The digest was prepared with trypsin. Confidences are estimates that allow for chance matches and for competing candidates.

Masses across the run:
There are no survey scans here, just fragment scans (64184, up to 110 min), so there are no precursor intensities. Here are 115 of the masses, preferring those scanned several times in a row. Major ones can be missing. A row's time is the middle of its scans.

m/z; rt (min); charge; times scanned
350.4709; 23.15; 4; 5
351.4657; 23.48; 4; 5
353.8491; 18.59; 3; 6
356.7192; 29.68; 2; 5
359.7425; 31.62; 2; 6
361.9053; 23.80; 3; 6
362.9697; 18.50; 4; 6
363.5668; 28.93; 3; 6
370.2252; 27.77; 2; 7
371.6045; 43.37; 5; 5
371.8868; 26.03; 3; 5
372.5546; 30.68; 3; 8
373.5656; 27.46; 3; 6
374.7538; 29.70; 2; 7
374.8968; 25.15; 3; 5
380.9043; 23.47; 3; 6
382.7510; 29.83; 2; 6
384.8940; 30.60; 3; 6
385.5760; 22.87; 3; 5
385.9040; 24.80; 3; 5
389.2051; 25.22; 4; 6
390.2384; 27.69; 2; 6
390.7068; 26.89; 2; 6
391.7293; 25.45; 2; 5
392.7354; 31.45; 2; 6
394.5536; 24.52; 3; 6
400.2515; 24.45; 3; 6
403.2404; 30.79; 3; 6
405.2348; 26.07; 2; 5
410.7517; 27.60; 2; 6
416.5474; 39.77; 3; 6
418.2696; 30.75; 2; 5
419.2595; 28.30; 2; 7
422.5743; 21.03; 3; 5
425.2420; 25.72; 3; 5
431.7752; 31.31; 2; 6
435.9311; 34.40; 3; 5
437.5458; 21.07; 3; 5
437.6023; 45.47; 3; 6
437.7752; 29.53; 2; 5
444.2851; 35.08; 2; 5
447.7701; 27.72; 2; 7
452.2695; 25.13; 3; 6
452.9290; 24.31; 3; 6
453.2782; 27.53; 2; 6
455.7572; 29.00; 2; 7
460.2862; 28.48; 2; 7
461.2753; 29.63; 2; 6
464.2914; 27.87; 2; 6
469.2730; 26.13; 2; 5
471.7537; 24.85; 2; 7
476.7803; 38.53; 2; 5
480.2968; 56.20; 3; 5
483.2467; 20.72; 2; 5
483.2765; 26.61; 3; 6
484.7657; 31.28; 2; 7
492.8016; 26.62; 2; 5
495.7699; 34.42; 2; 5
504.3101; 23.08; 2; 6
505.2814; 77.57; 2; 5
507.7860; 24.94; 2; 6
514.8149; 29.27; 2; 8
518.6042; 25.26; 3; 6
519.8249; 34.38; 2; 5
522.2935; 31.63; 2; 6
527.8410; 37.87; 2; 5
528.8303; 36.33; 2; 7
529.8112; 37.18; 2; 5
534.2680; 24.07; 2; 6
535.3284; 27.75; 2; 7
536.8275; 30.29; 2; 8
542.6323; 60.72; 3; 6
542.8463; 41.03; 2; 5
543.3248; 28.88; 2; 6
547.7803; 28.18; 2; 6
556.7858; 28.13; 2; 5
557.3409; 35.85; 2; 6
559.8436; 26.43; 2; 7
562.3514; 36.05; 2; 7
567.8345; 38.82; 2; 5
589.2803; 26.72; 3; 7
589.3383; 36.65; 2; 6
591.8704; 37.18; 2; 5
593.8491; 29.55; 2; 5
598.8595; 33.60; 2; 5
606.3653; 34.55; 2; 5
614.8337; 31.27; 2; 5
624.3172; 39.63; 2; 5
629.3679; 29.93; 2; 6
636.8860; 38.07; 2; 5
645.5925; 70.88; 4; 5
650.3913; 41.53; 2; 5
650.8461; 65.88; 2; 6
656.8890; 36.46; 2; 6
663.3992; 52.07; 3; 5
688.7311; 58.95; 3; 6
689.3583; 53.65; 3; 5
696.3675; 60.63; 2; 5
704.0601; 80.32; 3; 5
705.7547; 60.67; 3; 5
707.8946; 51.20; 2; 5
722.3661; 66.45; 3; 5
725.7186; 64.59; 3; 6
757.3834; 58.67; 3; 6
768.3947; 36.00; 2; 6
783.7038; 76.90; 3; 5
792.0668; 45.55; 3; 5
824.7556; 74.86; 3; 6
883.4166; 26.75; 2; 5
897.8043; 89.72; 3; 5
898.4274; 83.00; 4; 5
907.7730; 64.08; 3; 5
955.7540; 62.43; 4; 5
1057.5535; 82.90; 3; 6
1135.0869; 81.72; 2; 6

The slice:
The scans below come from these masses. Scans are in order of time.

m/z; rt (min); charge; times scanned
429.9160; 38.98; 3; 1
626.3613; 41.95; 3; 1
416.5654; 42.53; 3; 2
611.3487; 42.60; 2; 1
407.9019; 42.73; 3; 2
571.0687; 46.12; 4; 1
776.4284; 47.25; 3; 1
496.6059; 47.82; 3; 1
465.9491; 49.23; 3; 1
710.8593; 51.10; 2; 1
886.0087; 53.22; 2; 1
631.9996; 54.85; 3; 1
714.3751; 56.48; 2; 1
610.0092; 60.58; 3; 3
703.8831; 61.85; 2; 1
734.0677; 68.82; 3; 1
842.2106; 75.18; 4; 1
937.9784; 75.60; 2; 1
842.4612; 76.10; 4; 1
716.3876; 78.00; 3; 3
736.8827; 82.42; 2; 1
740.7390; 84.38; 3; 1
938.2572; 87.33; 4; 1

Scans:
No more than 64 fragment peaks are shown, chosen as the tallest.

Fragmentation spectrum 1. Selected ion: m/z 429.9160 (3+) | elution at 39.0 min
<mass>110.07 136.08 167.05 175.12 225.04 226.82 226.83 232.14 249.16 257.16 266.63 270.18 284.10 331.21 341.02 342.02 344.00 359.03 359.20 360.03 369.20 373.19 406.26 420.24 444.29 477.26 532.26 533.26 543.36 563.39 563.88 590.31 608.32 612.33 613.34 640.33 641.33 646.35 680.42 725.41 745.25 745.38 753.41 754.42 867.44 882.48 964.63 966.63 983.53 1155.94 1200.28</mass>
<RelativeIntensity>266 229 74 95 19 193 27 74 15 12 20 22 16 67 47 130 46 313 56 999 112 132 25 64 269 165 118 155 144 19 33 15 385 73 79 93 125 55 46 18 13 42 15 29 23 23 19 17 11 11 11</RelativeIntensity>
Peak annotations: y1+ = 175.12, y3+ = 331.21, y4+ = 444.29, y5+ = 543.36, y6+ = 680.42, y8+ = 882.48, b1+ = 406.26, b3+ = 608.32, b4+ = 745.38, b4++ = 373.19, y2-NH3+ = 257.16, b3-H2O+ = 590.31, int(VLG) = 270.18, Imm-H = 110.07
Assignment: [TMTpro]-TSDHVLGVR, secure

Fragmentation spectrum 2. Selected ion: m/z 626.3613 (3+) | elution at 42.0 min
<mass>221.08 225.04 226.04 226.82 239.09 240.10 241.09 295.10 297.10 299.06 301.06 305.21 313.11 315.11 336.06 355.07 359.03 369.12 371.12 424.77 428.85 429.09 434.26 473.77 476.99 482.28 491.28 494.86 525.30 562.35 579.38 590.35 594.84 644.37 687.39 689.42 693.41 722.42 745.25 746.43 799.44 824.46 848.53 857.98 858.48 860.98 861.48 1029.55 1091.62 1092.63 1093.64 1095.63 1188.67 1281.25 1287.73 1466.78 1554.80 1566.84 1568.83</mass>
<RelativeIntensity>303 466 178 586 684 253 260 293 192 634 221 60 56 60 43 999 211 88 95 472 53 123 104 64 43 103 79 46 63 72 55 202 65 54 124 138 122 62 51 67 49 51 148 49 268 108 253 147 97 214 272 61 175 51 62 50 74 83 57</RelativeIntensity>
Peak annotations: y5+ = 848.53, y5++ = 424.77, y6++ = 482.28, y9+ = 1188.67, y9++ = 594.84, y10+ = 1287.73, y10++ = 644.37, y12++ = 722.42, b1+ = 434.26, b2+ = 491.28, b3+ = 590.35, b4+ = 689.42, b5+ = 746.43, b8+ = 1029.55, y6-NH3++ = 473.77, a3+ = 562.35, whole tag = 305.21
Assignment: [TMTpro]-EGVVGPAN[Deamidated]GSK[TMTpro]PR, secure

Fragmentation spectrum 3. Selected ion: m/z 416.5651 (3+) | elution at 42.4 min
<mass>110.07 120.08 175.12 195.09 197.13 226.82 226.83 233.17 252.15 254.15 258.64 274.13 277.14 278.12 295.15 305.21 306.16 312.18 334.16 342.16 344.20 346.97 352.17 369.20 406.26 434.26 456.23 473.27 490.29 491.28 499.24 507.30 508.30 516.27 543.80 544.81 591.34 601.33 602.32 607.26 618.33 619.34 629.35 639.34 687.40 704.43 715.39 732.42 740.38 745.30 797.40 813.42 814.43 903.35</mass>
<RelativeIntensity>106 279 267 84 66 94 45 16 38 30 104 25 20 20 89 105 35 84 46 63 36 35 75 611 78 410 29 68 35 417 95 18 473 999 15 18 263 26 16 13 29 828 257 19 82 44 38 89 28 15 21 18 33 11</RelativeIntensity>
Peak annotations: y1+ = 175.12, y2+ = 312.18, y3+ = 369.20, y4+ = 516.27, y4++ = 258.64, y5+ = 629.35, y7+ = 814.43, b1+ = 434.26, b2+ = 491.28, b3+ = 619.34, b4+ = 732.42, y2-NH3+ = 295.15, y3-NH3+ = 352.17, y4-NH3+ = 499.24, y6-NH3+ = 740.38, y7-NH3+ = 797.40, b2-H2O+ = 473.27, b3-H2O+ = 601.33, b4-NH3+ = 715.39, a1+ = 406.26, a3+ = 591.34, a4+ = 704.43, int(GH) = 195.09, int(FGH) = 342.16, Imm-H = 110.07, Imm-F = 120.08, whole tag = 305.21
Assignment: [TMTpro]-EGQIFGHR, secure

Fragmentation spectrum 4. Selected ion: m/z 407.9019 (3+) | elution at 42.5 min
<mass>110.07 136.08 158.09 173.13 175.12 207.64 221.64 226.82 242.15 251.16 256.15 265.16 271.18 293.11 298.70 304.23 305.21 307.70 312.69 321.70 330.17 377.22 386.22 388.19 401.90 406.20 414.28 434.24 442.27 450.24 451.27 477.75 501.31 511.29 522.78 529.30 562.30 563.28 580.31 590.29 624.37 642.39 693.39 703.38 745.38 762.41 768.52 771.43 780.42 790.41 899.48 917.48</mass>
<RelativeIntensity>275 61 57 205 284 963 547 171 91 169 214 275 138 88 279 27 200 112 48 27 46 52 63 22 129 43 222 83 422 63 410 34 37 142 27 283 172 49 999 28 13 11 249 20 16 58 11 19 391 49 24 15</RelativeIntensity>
Peak annotations: y1+ = 175.12, y3+ = 451.27, y4+ = 580.31, y5+ = 693.39, y6+ = 780.42, b1+ = 442.27, b1++ = 221.64, b2+ = 529.30, b2++ = 265.16, b3+ = 642.39, b3++ = 321.70, b4+ = 771.43, b4++ = 386.22, y1-NH3+ = 158.09, y2-NH3+ = 271.18, y3-NH3+ = 434.24, y4-H2O+ = 562.30, y4-NH3+ = 563.28, y6-H2O+ = 762.41, b2-H2O+ = 511.29, b2-H2O++ = 256.15, b3-H2O+ = 624.37, b3-H2O++ = 312.69, b4-H2O++ = 377.22, a1+ = 414.28, a2+ = 501.31, p-H2O+++ = 401.90, int(EY) = 293.11, int(SIE) = 330.17, int(IEY-H2O) = 388.19, int(IEY) = 406.20, Imm-H = 110.07, Imm-Y = 136.08, whole tag = 305.21
Assignment: [TMTpro]-HSIEYLR, secure

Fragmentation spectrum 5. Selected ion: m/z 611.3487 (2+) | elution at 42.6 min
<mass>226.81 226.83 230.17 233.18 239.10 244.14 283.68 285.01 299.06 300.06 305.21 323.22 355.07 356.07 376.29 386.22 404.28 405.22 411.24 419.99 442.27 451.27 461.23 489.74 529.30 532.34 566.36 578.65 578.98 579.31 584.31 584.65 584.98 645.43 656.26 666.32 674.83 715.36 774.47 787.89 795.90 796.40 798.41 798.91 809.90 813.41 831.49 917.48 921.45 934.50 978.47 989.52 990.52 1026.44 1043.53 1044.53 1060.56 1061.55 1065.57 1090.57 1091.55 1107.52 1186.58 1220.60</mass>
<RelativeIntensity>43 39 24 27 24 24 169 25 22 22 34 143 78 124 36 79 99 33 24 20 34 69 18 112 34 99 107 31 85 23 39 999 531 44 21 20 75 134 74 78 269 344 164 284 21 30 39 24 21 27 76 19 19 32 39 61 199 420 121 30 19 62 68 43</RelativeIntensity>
The same neutral mass as scan 4, at another charge and at about the same time. Shared peaks include that scan's b1+, b2+, b4++ and y3+.
Peak annotations: y3+ = 451.27, b1+ = 442.27, b2+ = 529.30, b4++ = 386.22, b5+ = 934.50, whole tag = 305.21
Assignment: [TMTpro]-HSIEYLR, probable

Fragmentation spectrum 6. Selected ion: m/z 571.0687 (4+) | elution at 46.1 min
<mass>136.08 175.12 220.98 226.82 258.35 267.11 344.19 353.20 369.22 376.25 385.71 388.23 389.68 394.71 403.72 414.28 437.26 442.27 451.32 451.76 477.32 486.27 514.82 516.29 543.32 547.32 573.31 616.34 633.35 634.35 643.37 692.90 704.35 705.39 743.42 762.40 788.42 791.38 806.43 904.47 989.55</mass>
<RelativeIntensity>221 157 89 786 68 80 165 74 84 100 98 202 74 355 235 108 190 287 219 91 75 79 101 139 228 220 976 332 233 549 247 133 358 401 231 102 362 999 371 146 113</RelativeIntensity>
Peak annotations: y1+ = 451.32, y6++ = 514.82, y8++ = 643.37, y9++ = 692.90, y10++ = 743.42, b1+ = 376.25, b3+ = 633.35, Imm-Y = 136.08
Assignment: [TMTpro]-AQEYTVEQLNHGRK[TMTpro], secure
Looks chimeric with: [TMTpro]-AGGGSATLSMGQAAAR, 3+, precursor 570.63. Ions: y1+ = 175.12, y4+ = 388.23, y5+ = 516.29, b4+ = 547.32, y6+ = 573.31, b5+ = 634.35, y7+ = 704.35, b6+ = 705.39, y8+ = 791.38, b7+ = 806.43, y9+ = 904.47

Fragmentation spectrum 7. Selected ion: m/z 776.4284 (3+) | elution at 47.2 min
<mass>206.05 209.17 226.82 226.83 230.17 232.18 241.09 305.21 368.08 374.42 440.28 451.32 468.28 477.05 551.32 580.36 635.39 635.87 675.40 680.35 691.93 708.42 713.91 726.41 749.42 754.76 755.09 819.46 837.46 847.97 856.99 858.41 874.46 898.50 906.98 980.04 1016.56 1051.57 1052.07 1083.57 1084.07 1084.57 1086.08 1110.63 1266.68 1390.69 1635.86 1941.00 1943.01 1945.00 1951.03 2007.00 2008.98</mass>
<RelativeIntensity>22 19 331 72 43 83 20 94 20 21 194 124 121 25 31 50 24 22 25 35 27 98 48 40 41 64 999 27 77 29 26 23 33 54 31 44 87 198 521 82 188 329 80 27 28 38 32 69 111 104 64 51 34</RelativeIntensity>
Peak annotations: y1+ = 451.32, y2+ = 580.36, y3+ = 708.42, y4+ = 837.46, y5++ = 635.39, y6++ = 691.93, y9++ = 856.99, b1+ = 468.28, b4+ = 858.41, b9++ = 874.46, y4-H2O+ = 819.46, y9-H2O++ = 847.97, b2-CH4SO+ = 551.32, b3-CH4SO+ = 680.35, a1+ = 440.28, p-CH4SO+++ = 755.09, whole tag = 305.21
Assignment: [TMTpro]-YM[Oxidation]ENSLK[TMTpro]EQEK[TMTpro], secure

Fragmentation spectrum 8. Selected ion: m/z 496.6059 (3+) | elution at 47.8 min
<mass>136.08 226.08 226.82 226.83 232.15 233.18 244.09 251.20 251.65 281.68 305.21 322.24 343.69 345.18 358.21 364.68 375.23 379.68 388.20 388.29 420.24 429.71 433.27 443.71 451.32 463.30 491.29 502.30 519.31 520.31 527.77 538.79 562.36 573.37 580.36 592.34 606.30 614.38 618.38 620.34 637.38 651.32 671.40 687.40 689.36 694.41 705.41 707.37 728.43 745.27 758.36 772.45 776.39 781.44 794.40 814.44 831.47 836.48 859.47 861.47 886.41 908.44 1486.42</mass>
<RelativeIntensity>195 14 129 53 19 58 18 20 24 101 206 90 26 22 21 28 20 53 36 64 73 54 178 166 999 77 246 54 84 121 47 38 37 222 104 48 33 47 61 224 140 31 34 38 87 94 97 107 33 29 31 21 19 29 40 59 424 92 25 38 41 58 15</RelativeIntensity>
Peak annotations: y1+ = 451.32, y2+ = 580.36, y3+ = 637.38, y4+ = 694.41, y5+ = 781.44, b1+ = 491.29, b2+ = 620.34, b3+ = 707.37, b4+ = 794.40, b6+ = 908.44, y2-H2O+ = 562.36, y2-H2O++ = 281.68, b3-H2O+ = 689.36, b4-H2O+ = 776.39, a1+ = 463.30, a2+ = 592.34, int(GGE-H2O) = 226.08, int(GGE) = 244.09, whole tag = 305.21
Assignment: [TMTpro]-WQ[Deamidated]SSGGEK[TMTpro], secure

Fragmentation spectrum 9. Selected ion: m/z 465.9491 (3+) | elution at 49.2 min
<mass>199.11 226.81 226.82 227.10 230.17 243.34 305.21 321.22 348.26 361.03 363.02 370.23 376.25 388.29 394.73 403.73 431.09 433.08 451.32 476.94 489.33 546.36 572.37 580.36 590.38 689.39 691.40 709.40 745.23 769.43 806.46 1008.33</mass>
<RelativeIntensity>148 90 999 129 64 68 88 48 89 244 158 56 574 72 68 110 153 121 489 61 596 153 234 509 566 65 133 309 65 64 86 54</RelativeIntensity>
Peak annotations: y1+ = 451.32, y2+ = 580.36, y3+ = 709.40, y4+ = 806.46, y4++ = 403.73, b1+ = 376.25, b2+ = 489.33, b3+ = 590.38, y3-H2O+ = 691.40, y4-H2O++ = 394.73, b3-H2O+ = 572.37, a1+ = 348.26, int(TP) = 199.11, int(PE) = 227.10, whole tag = 305.21
Assignment: [TMTpro]-ALTPEEK[TMTpro], secure

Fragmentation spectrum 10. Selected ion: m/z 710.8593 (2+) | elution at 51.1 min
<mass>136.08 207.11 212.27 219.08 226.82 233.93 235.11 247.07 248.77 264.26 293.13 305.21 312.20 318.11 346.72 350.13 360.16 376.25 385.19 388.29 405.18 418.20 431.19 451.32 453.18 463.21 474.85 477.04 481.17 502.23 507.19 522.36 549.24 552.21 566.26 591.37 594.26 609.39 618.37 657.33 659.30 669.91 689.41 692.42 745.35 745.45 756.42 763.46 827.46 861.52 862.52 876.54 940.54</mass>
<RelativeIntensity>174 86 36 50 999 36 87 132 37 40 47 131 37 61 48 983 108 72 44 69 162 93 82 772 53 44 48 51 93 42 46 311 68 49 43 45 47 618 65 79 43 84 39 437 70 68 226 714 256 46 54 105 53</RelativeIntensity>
Peak annotations: y1+ = 451.32, y2+ = 522.36, y3+ = 609.39, y4+ = 756.42, y5+ = 827.46, y6+ = 940.54, b2+ = 235.11, b3+ = 350.13, b4+ = 481.17, b5+ = 594.26, y3-H2O+ = 591.37, y4-CH4SO+ = 692.42, y5-CH4SO+ = 763.46, y6-CH4SO+ = 876.54, a2+ = 207.11, a4+ = 453.18, a5+ = 566.26, int(AM[Oxidation]) = 219.08, int(DM) = 247.07, int(ADM) = 318.11, int(DML) = 360.16, int(ADML) = 431.19, Imm-Y = 136.08, whole tag = 305.21
Assignment: YADMLAM[Oxidation]SAK[TMTpro], secure

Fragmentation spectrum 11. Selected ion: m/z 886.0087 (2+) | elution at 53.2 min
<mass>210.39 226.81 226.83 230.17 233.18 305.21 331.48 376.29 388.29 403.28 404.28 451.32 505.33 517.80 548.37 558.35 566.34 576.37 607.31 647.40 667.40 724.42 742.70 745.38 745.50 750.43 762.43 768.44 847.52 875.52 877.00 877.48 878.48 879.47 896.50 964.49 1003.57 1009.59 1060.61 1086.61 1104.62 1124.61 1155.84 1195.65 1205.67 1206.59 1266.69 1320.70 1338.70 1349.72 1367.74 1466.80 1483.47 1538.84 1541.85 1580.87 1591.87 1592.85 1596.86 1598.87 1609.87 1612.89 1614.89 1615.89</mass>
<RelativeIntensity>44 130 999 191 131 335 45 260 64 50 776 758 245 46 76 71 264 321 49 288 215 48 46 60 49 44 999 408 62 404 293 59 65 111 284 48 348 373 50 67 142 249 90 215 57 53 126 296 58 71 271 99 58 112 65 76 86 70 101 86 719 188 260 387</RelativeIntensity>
Peak annotations: y1+ = 451.32, y2+ = 566.34, y3+ = 667.40, y4+ = 768.44, y5+ = 896.50, y6+ = 1009.59, y7+ = 1124.61, y8+ = 1195.65, y9+ = 1266.69, y10+ = 1367.74, b1+ = 404.28, b2+ = 505.33, b3+ = 576.37, b4+ = 647.40, b5+ = 762.43, b6+ = 875.52, b7+ = 1003.57, b8+ = 1104.62, b9+ = 1205.67, b10+ = 1320.70, y4-H2O+ = 750.43, y5-H2O+ = 878.48, y5-NH3+ = 879.47, y10-H2O+ = 1349.72, b3-H2O+ = 558.35, b8-H2O+ = 1086.61, a1+ = 376.29, a3+ = 548.37, a6+ = 847.52, p-H2O++ = 877.00, whole tag = 305.21
Assignment: [TMTpro]-VTAADIQTTDK[TMTpro], secure

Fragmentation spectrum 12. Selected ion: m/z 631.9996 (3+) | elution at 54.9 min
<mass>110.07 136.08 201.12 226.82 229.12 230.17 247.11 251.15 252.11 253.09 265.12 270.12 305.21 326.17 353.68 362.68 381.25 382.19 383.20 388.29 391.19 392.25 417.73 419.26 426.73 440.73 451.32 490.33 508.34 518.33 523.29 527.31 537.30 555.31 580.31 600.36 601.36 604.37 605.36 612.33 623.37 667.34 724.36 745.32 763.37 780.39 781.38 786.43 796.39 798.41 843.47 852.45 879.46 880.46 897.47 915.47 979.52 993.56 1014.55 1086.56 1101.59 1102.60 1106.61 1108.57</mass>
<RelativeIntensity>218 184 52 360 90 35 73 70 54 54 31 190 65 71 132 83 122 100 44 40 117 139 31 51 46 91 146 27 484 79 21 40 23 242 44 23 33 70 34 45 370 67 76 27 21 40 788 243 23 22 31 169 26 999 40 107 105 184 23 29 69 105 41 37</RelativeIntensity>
Peak annotations: y1+ = 451.32, y2+ = 508.34, y3+ = 623.37, y4+ = 786.43, y5+ = 915.47, b1+ = 392.25, b2+ = 523.29, b3+ = 580.31, b4+ = 667.34, b5+ = 724.36, b6+ = 781.38, b8+ = 979.52, b9+ = 1108.57, y2-H2O+ = 490.33, y3-H2O+ = 605.36, y5-H2O+ = 897.47, b6-H2O+ = 763.37, int(VE-CO) = 201.12, int(VE) = 229.12, Imm-Y = 136.08, whole tag = 305.21
Assignment: [TMTpro]-SMGSGGVVEYDGK[TMTpro], secure

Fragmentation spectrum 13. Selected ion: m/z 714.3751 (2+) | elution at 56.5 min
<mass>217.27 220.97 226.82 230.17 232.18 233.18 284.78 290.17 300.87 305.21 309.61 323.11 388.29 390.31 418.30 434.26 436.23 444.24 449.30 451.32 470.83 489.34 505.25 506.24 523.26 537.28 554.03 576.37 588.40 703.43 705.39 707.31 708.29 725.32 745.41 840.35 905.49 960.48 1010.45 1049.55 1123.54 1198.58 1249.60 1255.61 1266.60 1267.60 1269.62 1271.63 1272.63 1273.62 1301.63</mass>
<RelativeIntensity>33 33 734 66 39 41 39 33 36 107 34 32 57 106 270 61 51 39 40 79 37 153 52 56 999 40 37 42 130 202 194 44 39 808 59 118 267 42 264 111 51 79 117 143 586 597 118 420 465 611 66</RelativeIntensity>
Peak annotations: y4+ = 436.23, y5+ = 523.26, y7+ = 725.32, y8+ = 840.35, y10+ = 1010.45, b1+ = 418.30, b2+ = 489.34, b3+ = 588.40, b4+ = 703.43, b6+ = 905.49, b8+ = 1049.55, y5-H2O+ = 505.25, y5-NH3+ = 506.24, y7-H2O+ = 707.31, y7-NH3+ = 708.29, a1+ = 390.31, whole tag = 305.21
Assignment: [TMTpro]-LAVDSDSGFGR, secure

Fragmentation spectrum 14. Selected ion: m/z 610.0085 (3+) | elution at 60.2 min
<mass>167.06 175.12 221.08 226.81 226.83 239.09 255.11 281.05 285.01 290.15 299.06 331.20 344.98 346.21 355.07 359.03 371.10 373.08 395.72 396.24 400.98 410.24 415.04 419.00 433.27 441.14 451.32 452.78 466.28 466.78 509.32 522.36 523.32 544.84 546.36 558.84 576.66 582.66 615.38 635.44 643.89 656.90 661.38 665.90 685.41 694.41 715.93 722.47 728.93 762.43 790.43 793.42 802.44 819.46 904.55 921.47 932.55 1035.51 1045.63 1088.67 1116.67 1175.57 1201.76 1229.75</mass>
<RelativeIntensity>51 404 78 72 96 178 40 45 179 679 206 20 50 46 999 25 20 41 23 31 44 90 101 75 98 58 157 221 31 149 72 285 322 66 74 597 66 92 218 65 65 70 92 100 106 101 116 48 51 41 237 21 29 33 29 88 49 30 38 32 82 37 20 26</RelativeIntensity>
Peak annotations: y1+ = 451.32, y2+ = 522.36, y3+ = 635.44, y4+ = 722.47, b1+ = 433.27, b2+ = 546.36, b3+ = 661.38, b4+ = 790.43, b5+ = 921.47, b6+ = 1035.51, b8-H2O+ = 1175.57, a4+ = 762.43
Assignment: [TMTpro]-QIDEMNASIAK[TMTpro], secure

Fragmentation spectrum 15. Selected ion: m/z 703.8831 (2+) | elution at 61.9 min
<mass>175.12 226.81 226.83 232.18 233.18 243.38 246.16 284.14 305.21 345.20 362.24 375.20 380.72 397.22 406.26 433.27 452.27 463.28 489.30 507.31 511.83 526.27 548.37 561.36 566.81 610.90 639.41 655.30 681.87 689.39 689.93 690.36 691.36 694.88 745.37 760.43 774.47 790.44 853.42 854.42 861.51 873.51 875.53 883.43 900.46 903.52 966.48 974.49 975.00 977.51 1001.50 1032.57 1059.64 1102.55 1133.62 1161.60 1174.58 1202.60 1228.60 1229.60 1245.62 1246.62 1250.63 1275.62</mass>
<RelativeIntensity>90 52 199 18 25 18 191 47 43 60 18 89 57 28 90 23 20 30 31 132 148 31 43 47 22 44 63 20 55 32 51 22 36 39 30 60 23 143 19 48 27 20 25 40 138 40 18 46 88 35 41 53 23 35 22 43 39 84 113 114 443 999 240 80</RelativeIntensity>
Peak annotations: y1+ = 175.12, y2+ = 246.16, y3+ = 375.20, y7+ = 900.46, y8+ = 1001.50, b1+ = 406.26, b2+ = 507.31, b4+ = 790.44, b5+ = 903.52, b6+ = 1032.57, b7+ = 1161.60, y7-NH3+ = 883.43, b2-H2O+ = 489.30, a5+ = 875.53, a7+ = 1133.62, p-H2O++ = 694.88, int(PWL) = 397.22, int(PWLE) = 526.27, int(PWLEE) = 655.30, whole tag = 305.21
Assignment: [TMTpro]-TTPWLEEAR, secure

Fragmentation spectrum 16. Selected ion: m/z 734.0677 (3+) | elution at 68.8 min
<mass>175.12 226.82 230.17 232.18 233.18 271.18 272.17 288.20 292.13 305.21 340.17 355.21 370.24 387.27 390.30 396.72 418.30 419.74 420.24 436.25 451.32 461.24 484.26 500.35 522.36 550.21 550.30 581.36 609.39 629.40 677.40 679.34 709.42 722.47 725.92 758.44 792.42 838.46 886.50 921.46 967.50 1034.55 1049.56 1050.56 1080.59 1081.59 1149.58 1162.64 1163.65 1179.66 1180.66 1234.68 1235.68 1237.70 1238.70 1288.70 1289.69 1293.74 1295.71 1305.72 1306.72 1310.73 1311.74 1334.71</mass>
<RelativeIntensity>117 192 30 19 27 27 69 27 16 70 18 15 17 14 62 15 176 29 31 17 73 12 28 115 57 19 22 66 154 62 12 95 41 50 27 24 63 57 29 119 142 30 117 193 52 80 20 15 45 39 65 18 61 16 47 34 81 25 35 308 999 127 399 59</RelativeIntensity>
Peak annotations: y1+ = 451.32, y2+ = 522.36, y3+ = 609.39, y4+ = 722.47, b1+ = 436.25, b2+ = 550.30, b3+ = 679.34, b4+ = 792.42, b5+ = 921.46, b6+ = 1034.55, b7+ = 1149.58, whole tag = 305.21
Assignment: [TMTpro]-MNEIEIDSNQLSAK[TMTpro], probable

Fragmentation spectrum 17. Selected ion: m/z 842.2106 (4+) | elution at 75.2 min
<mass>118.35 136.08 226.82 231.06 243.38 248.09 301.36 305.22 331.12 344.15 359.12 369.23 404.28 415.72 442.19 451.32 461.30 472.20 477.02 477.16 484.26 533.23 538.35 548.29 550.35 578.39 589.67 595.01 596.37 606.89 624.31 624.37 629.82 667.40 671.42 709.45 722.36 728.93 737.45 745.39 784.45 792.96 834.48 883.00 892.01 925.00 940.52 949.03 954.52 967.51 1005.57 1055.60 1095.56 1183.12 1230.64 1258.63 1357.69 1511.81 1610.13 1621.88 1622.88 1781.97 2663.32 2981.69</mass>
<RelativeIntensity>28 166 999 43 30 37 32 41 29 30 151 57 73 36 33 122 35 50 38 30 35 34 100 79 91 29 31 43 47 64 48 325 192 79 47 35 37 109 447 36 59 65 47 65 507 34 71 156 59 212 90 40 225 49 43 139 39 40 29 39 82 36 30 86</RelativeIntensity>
Peak annotations: y1+ = 451.32, y2+ = 538.35, y3+ = 667.40, y4++ = 550.35, y5++ = 606.89, y6++ = 671.42, y7++ = 728.93, y8++ = 792.96, y10++ = 892.01, y10+++ = 595.01, y11++ = 949.03, y12++ = 1005.57, b1+ = 404.28, b2+ = 461.30, b3+ = 624.37, b4+ = 737.45, y8-NH3++ = 784.45, y10-H2O++ = 883.00, y11-NH3++ = 940.52, a3+ = 596.37, a4+ = 709.45, int(PTQD) = 442.19, Imm-Y = 136.08, whole tag = 305.22
Assignment: [TMTpro]-VGYINDQYVLNPTQDELK[TMTpro]ESK[TMTpro], probable

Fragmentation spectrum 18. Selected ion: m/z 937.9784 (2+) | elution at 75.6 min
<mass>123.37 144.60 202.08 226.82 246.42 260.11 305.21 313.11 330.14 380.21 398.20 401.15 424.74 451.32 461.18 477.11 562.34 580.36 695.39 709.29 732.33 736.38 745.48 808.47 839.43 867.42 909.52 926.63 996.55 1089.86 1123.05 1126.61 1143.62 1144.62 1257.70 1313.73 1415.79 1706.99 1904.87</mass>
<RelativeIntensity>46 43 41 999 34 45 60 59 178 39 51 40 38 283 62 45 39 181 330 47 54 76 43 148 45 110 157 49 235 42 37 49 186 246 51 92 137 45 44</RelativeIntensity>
Peak annotations: y1+ = 451.32, y2+ = 580.36, y3+ = 695.39, y4+ = 808.47, y5+ = 909.52, y6+ = 996.55, y7+ = 1143.62, y9+ = 1313.73, b2+ = 202.08, b3+ = 330.14, b4+ = 461.18, b7+ = 732.33, b3-NH3+ = 313.11, int(QM) = 260.11, whole tag = 305.21, y7+ isotope = 1144.62
Assignment: SNQMTGLFSTIDEK[TMTpro], secure

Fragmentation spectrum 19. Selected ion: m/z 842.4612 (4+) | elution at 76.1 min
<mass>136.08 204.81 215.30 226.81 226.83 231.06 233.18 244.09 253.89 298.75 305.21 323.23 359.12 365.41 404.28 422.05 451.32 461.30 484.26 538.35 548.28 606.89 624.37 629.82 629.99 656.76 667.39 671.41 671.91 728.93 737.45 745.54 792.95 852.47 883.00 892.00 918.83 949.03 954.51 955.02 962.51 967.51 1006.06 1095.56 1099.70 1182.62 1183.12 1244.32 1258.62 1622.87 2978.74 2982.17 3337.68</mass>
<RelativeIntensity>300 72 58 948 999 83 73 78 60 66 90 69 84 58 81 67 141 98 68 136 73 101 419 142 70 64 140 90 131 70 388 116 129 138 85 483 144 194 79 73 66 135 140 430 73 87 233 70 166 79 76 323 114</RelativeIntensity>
Compared with scan 17, the neutral mass is about 1.00 Da heavier. The peaks in common include scan 17's y2+, y3+, y5++, y6++, y7++, y8++, y10++ and y11++.
Peak annotations: y1+ = 451.32, y2+ = 538.35, y3+ = 667.39, y4+ = 1099.70, y5++ = 606.89, y6++ = 671.41, y7++ = 728.93, y8++ = 792.95, y10++ = 892.00, y11++ = 949.03, b1+ = 404.28, b2+ = 461.30, b3+ = 624.37, b4+ = 737.45, b5+ = 852.47, b6+ = 967.51, b7+ = 1095.56, b8+ = 1258.62, y10-H2O++ = 883.00, int(N[Deamidated]D) = 231.06, int(DQ) = 244.09, int(N[Deamidated]DQ) = 359.12, Imm-Y = 136.08, whole tag = 305.21, y6++ isotope = 671.91
Assignment: [TMTpro]-VGYIN[Deamidated]DQYVLNPTQDELK[TMTpro]ESK[TMTpro], secure

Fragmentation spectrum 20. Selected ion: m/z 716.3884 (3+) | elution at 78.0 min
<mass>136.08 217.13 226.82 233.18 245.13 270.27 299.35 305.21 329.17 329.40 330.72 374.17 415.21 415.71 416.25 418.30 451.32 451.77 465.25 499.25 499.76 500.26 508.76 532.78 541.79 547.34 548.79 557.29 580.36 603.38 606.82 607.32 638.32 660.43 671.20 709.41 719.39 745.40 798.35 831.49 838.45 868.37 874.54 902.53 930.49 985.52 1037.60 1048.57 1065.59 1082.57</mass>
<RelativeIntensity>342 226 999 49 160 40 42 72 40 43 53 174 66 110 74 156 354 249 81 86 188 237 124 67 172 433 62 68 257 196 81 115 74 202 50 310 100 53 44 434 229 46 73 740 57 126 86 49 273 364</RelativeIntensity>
Peak annotations: y1+ = 451.32, y2+ = 580.36, y3+ = 709.41, y4+ = 838.45, y5+ = 985.52, y6+ = 1082.57, y6++ = 541.79, b1+ = 418.30, b2+ = 547.34, b3+ = 660.43, b5+ = 831.49, b6+ = 902.53, b7+ = 1065.59, y6-H2O++ = 532.78, b7-NH3+ = 1048.57, a6+ = 874.54, int(PF-CO) = 217.13, int(PF) = 245.13, int(PFE) = 374.17, Imm-Y = 136.08, whole tag = 305.21
Assignment: [TMTpro]-IQ[Deamidated]IGNAYPFEEEK[TMTpro], secure

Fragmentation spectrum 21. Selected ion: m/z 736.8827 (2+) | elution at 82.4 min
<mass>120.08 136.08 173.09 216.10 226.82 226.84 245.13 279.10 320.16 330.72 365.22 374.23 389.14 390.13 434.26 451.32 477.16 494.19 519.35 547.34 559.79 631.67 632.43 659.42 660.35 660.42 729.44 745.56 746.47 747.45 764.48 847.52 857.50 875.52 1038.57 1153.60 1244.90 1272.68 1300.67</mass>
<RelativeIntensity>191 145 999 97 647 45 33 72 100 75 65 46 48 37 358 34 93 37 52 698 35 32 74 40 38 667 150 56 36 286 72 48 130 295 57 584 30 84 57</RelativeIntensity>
Peak annotations: y2+ = 173.09, y3+ = 320.16, b1+ = 434.26, b2+ = 547.34, b3+ = 660.42, b4+ = 747.45, b5+ = 875.52, b6+ = 1038.57, b7+ = 1153.60, b8+ = 1300.67, b4-H2O+ = 729.44, b5-H2O+ = 857.50, a2+ = 519.35, a3+ = 632.43, a5+ = 847.52, a8+ = 1272.68, int(SQ) = 216.10, int(FP) = 245.13, int(YD) = 279.10, int(SQYD) = 494.19, Imm-F = 120.08, Imm-Y = 136.08
Assignment: [TMTpro]-ELLSQYDFPG, secure

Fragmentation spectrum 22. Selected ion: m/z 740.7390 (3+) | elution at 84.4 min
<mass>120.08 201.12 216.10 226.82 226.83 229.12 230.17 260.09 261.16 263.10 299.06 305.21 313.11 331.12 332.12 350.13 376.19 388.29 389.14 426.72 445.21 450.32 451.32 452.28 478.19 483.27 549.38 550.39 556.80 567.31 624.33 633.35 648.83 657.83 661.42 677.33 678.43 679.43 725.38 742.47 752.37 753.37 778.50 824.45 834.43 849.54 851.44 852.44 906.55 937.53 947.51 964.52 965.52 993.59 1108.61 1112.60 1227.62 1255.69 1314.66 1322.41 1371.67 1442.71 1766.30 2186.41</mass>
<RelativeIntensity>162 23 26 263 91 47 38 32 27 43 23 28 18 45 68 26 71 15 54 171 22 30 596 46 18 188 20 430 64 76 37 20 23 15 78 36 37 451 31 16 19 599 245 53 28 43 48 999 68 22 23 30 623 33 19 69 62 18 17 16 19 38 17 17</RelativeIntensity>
Peak annotations: y1+ = 451.32, y2+ = 550.39, y3+ = 679.43, y4+ = 778.50, y5+ = 849.54, y6+ = 906.55, y7+ = 993.59, y8+ = 1108.61, y9+ = 1255.69, b1+ = 452.28, b2+ = 567.31, b3+ = 624.33, b4+ = 753.37, b5+ = 852.44, b6+ = 965.52, b7+ = 1112.60, b8+ = 1227.62, b9+ = 1314.66, b10+ = 1371.67, b11+ = 1442.71, y3-H2O+ = 661.42, b5-H2O+ = 834.43, b6-H2O+ = 947.51, a4+ = 725.38, a5+ = 824.45, a6+ = 937.53, int(EV-CO) = 201.12, int(SGA) = 216.10, int(EV) = 229.12, int(DSG) = 260.09, int(LF) = 261.16, int(FD) = 263.10, int(DSGA) = 331.12, int(FDS-H2O) = 332.12, int(FDS) = 350.13, int(LFD) = 376.19, Imm-F = 120.08, whole tag = 305.21
Assignment: [TMTpro]-FDGEVLFDSGAVEVK[TMTpro], secure

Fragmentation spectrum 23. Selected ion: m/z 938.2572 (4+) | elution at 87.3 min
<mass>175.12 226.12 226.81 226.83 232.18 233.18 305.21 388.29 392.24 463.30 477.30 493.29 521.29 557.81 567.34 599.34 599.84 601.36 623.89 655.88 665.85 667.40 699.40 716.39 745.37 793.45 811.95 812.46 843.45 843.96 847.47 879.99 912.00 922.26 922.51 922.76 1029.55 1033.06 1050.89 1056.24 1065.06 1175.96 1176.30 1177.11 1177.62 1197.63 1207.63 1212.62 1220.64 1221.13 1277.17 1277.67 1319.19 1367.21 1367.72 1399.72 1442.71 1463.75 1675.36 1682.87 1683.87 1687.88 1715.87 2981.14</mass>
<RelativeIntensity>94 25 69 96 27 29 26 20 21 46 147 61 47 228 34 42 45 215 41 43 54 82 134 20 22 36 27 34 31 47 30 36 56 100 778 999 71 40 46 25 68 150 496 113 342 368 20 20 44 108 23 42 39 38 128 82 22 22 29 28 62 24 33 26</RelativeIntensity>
Peak annotations: y1+ = 175.12, y5+ = 601.36, y6+ = 716.39, y8++ = 493.29, y9++ = 557.81, y11++ = 665.85, y14++ = 843.45, y20++ = 1177.11, y21++ = 1220.64, y22++ = 1277.17, b1+ = 392.24, b2+ = 521.29, b3++ = 477.30, b5++ = 599.34, b6++ = 655.88, b7++ = 699.40, b9++ = 811.95, b10++ = 847.47, b11++ = 912.00, b13++ = 1033.06, y7-NH3+ = 812.46, y10-NH3+ = 1212.62, y12-NH3+ = 1442.71, p-CH4SO++++ = 922.26, whole tag = 305.21, b5++ isotope = 599.84, y14++ isotope = 843.96, y21++ isotope = 1221.13, y22++ isotope = 1277.67
Assignment: [TMTpro]-SEK[TMTpro]PM[Oxidation]LSPQAELELLETDERLDALLER, secure

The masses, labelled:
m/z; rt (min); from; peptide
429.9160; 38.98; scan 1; [TMTpro]-TSDHVLGVR
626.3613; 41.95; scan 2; [TMTpro]-EGVVGPAN[Deamidated]GSK[TMTpro]PR
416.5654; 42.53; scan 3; [TMTpro]-EGQIFGHR
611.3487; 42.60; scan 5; [TMTpro]-HSIEYLR
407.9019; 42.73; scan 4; [TMTpro]-HSIEYLR
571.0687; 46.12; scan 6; [TMTpro]-AQEYTVEQLNHGRK[TMTpro]
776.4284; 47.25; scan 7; [TMTpro]-YM[Oxidation]ENSLK[TMTpro]EQEK[TMTpro]
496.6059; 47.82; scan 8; [TMTpro]-WQ[Deamidated]SSGGEK[TMTpro]
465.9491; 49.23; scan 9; [TMTpro]-ALTPEEK[TMTpro]
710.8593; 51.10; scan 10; YADMLAM[Oxidation]SAK[TMTpro]
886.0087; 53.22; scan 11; [TMTpro]-VTAADIQTTDK[TMTpro]
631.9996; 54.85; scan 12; [TMTpro]-SMGSGGVVEYDGK[TMTpro]
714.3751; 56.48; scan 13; [TMTpro]-LAVDSDSGFGR
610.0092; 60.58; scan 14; [TMTpro]-QIDEMNASIAK[TMTpro]
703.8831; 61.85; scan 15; [TMTpro]-TTPWLEEAR
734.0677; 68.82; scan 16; [TMTpro]-MNEIEIDSNQLSAK[TMTpro]
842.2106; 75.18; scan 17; [TMTpro]-VGYINDQYVLNPTQDELK[TMTpro]ESK[TMTpro]
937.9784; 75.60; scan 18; SNQMTGLFSTIDEK[TMTpro]
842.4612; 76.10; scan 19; [TMTpro]-VGYIN[Deamidated]DQYVLNPTQDELK[TMTpro]ESK[TMTpro]
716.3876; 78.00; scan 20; [TMTpro]-IQ[Deamidated]IGNAYPFEEEK[TMTpro]
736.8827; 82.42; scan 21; [TMTpro]-ELLSQYDFPG
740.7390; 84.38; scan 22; [TMTpro]-FDGEVLFDSGAVEVK[TMTpro]
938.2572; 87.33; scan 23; [TMTpro]-SEK[TMTpro]PM[Oxidation]LSPQAELELLETDERLDALLER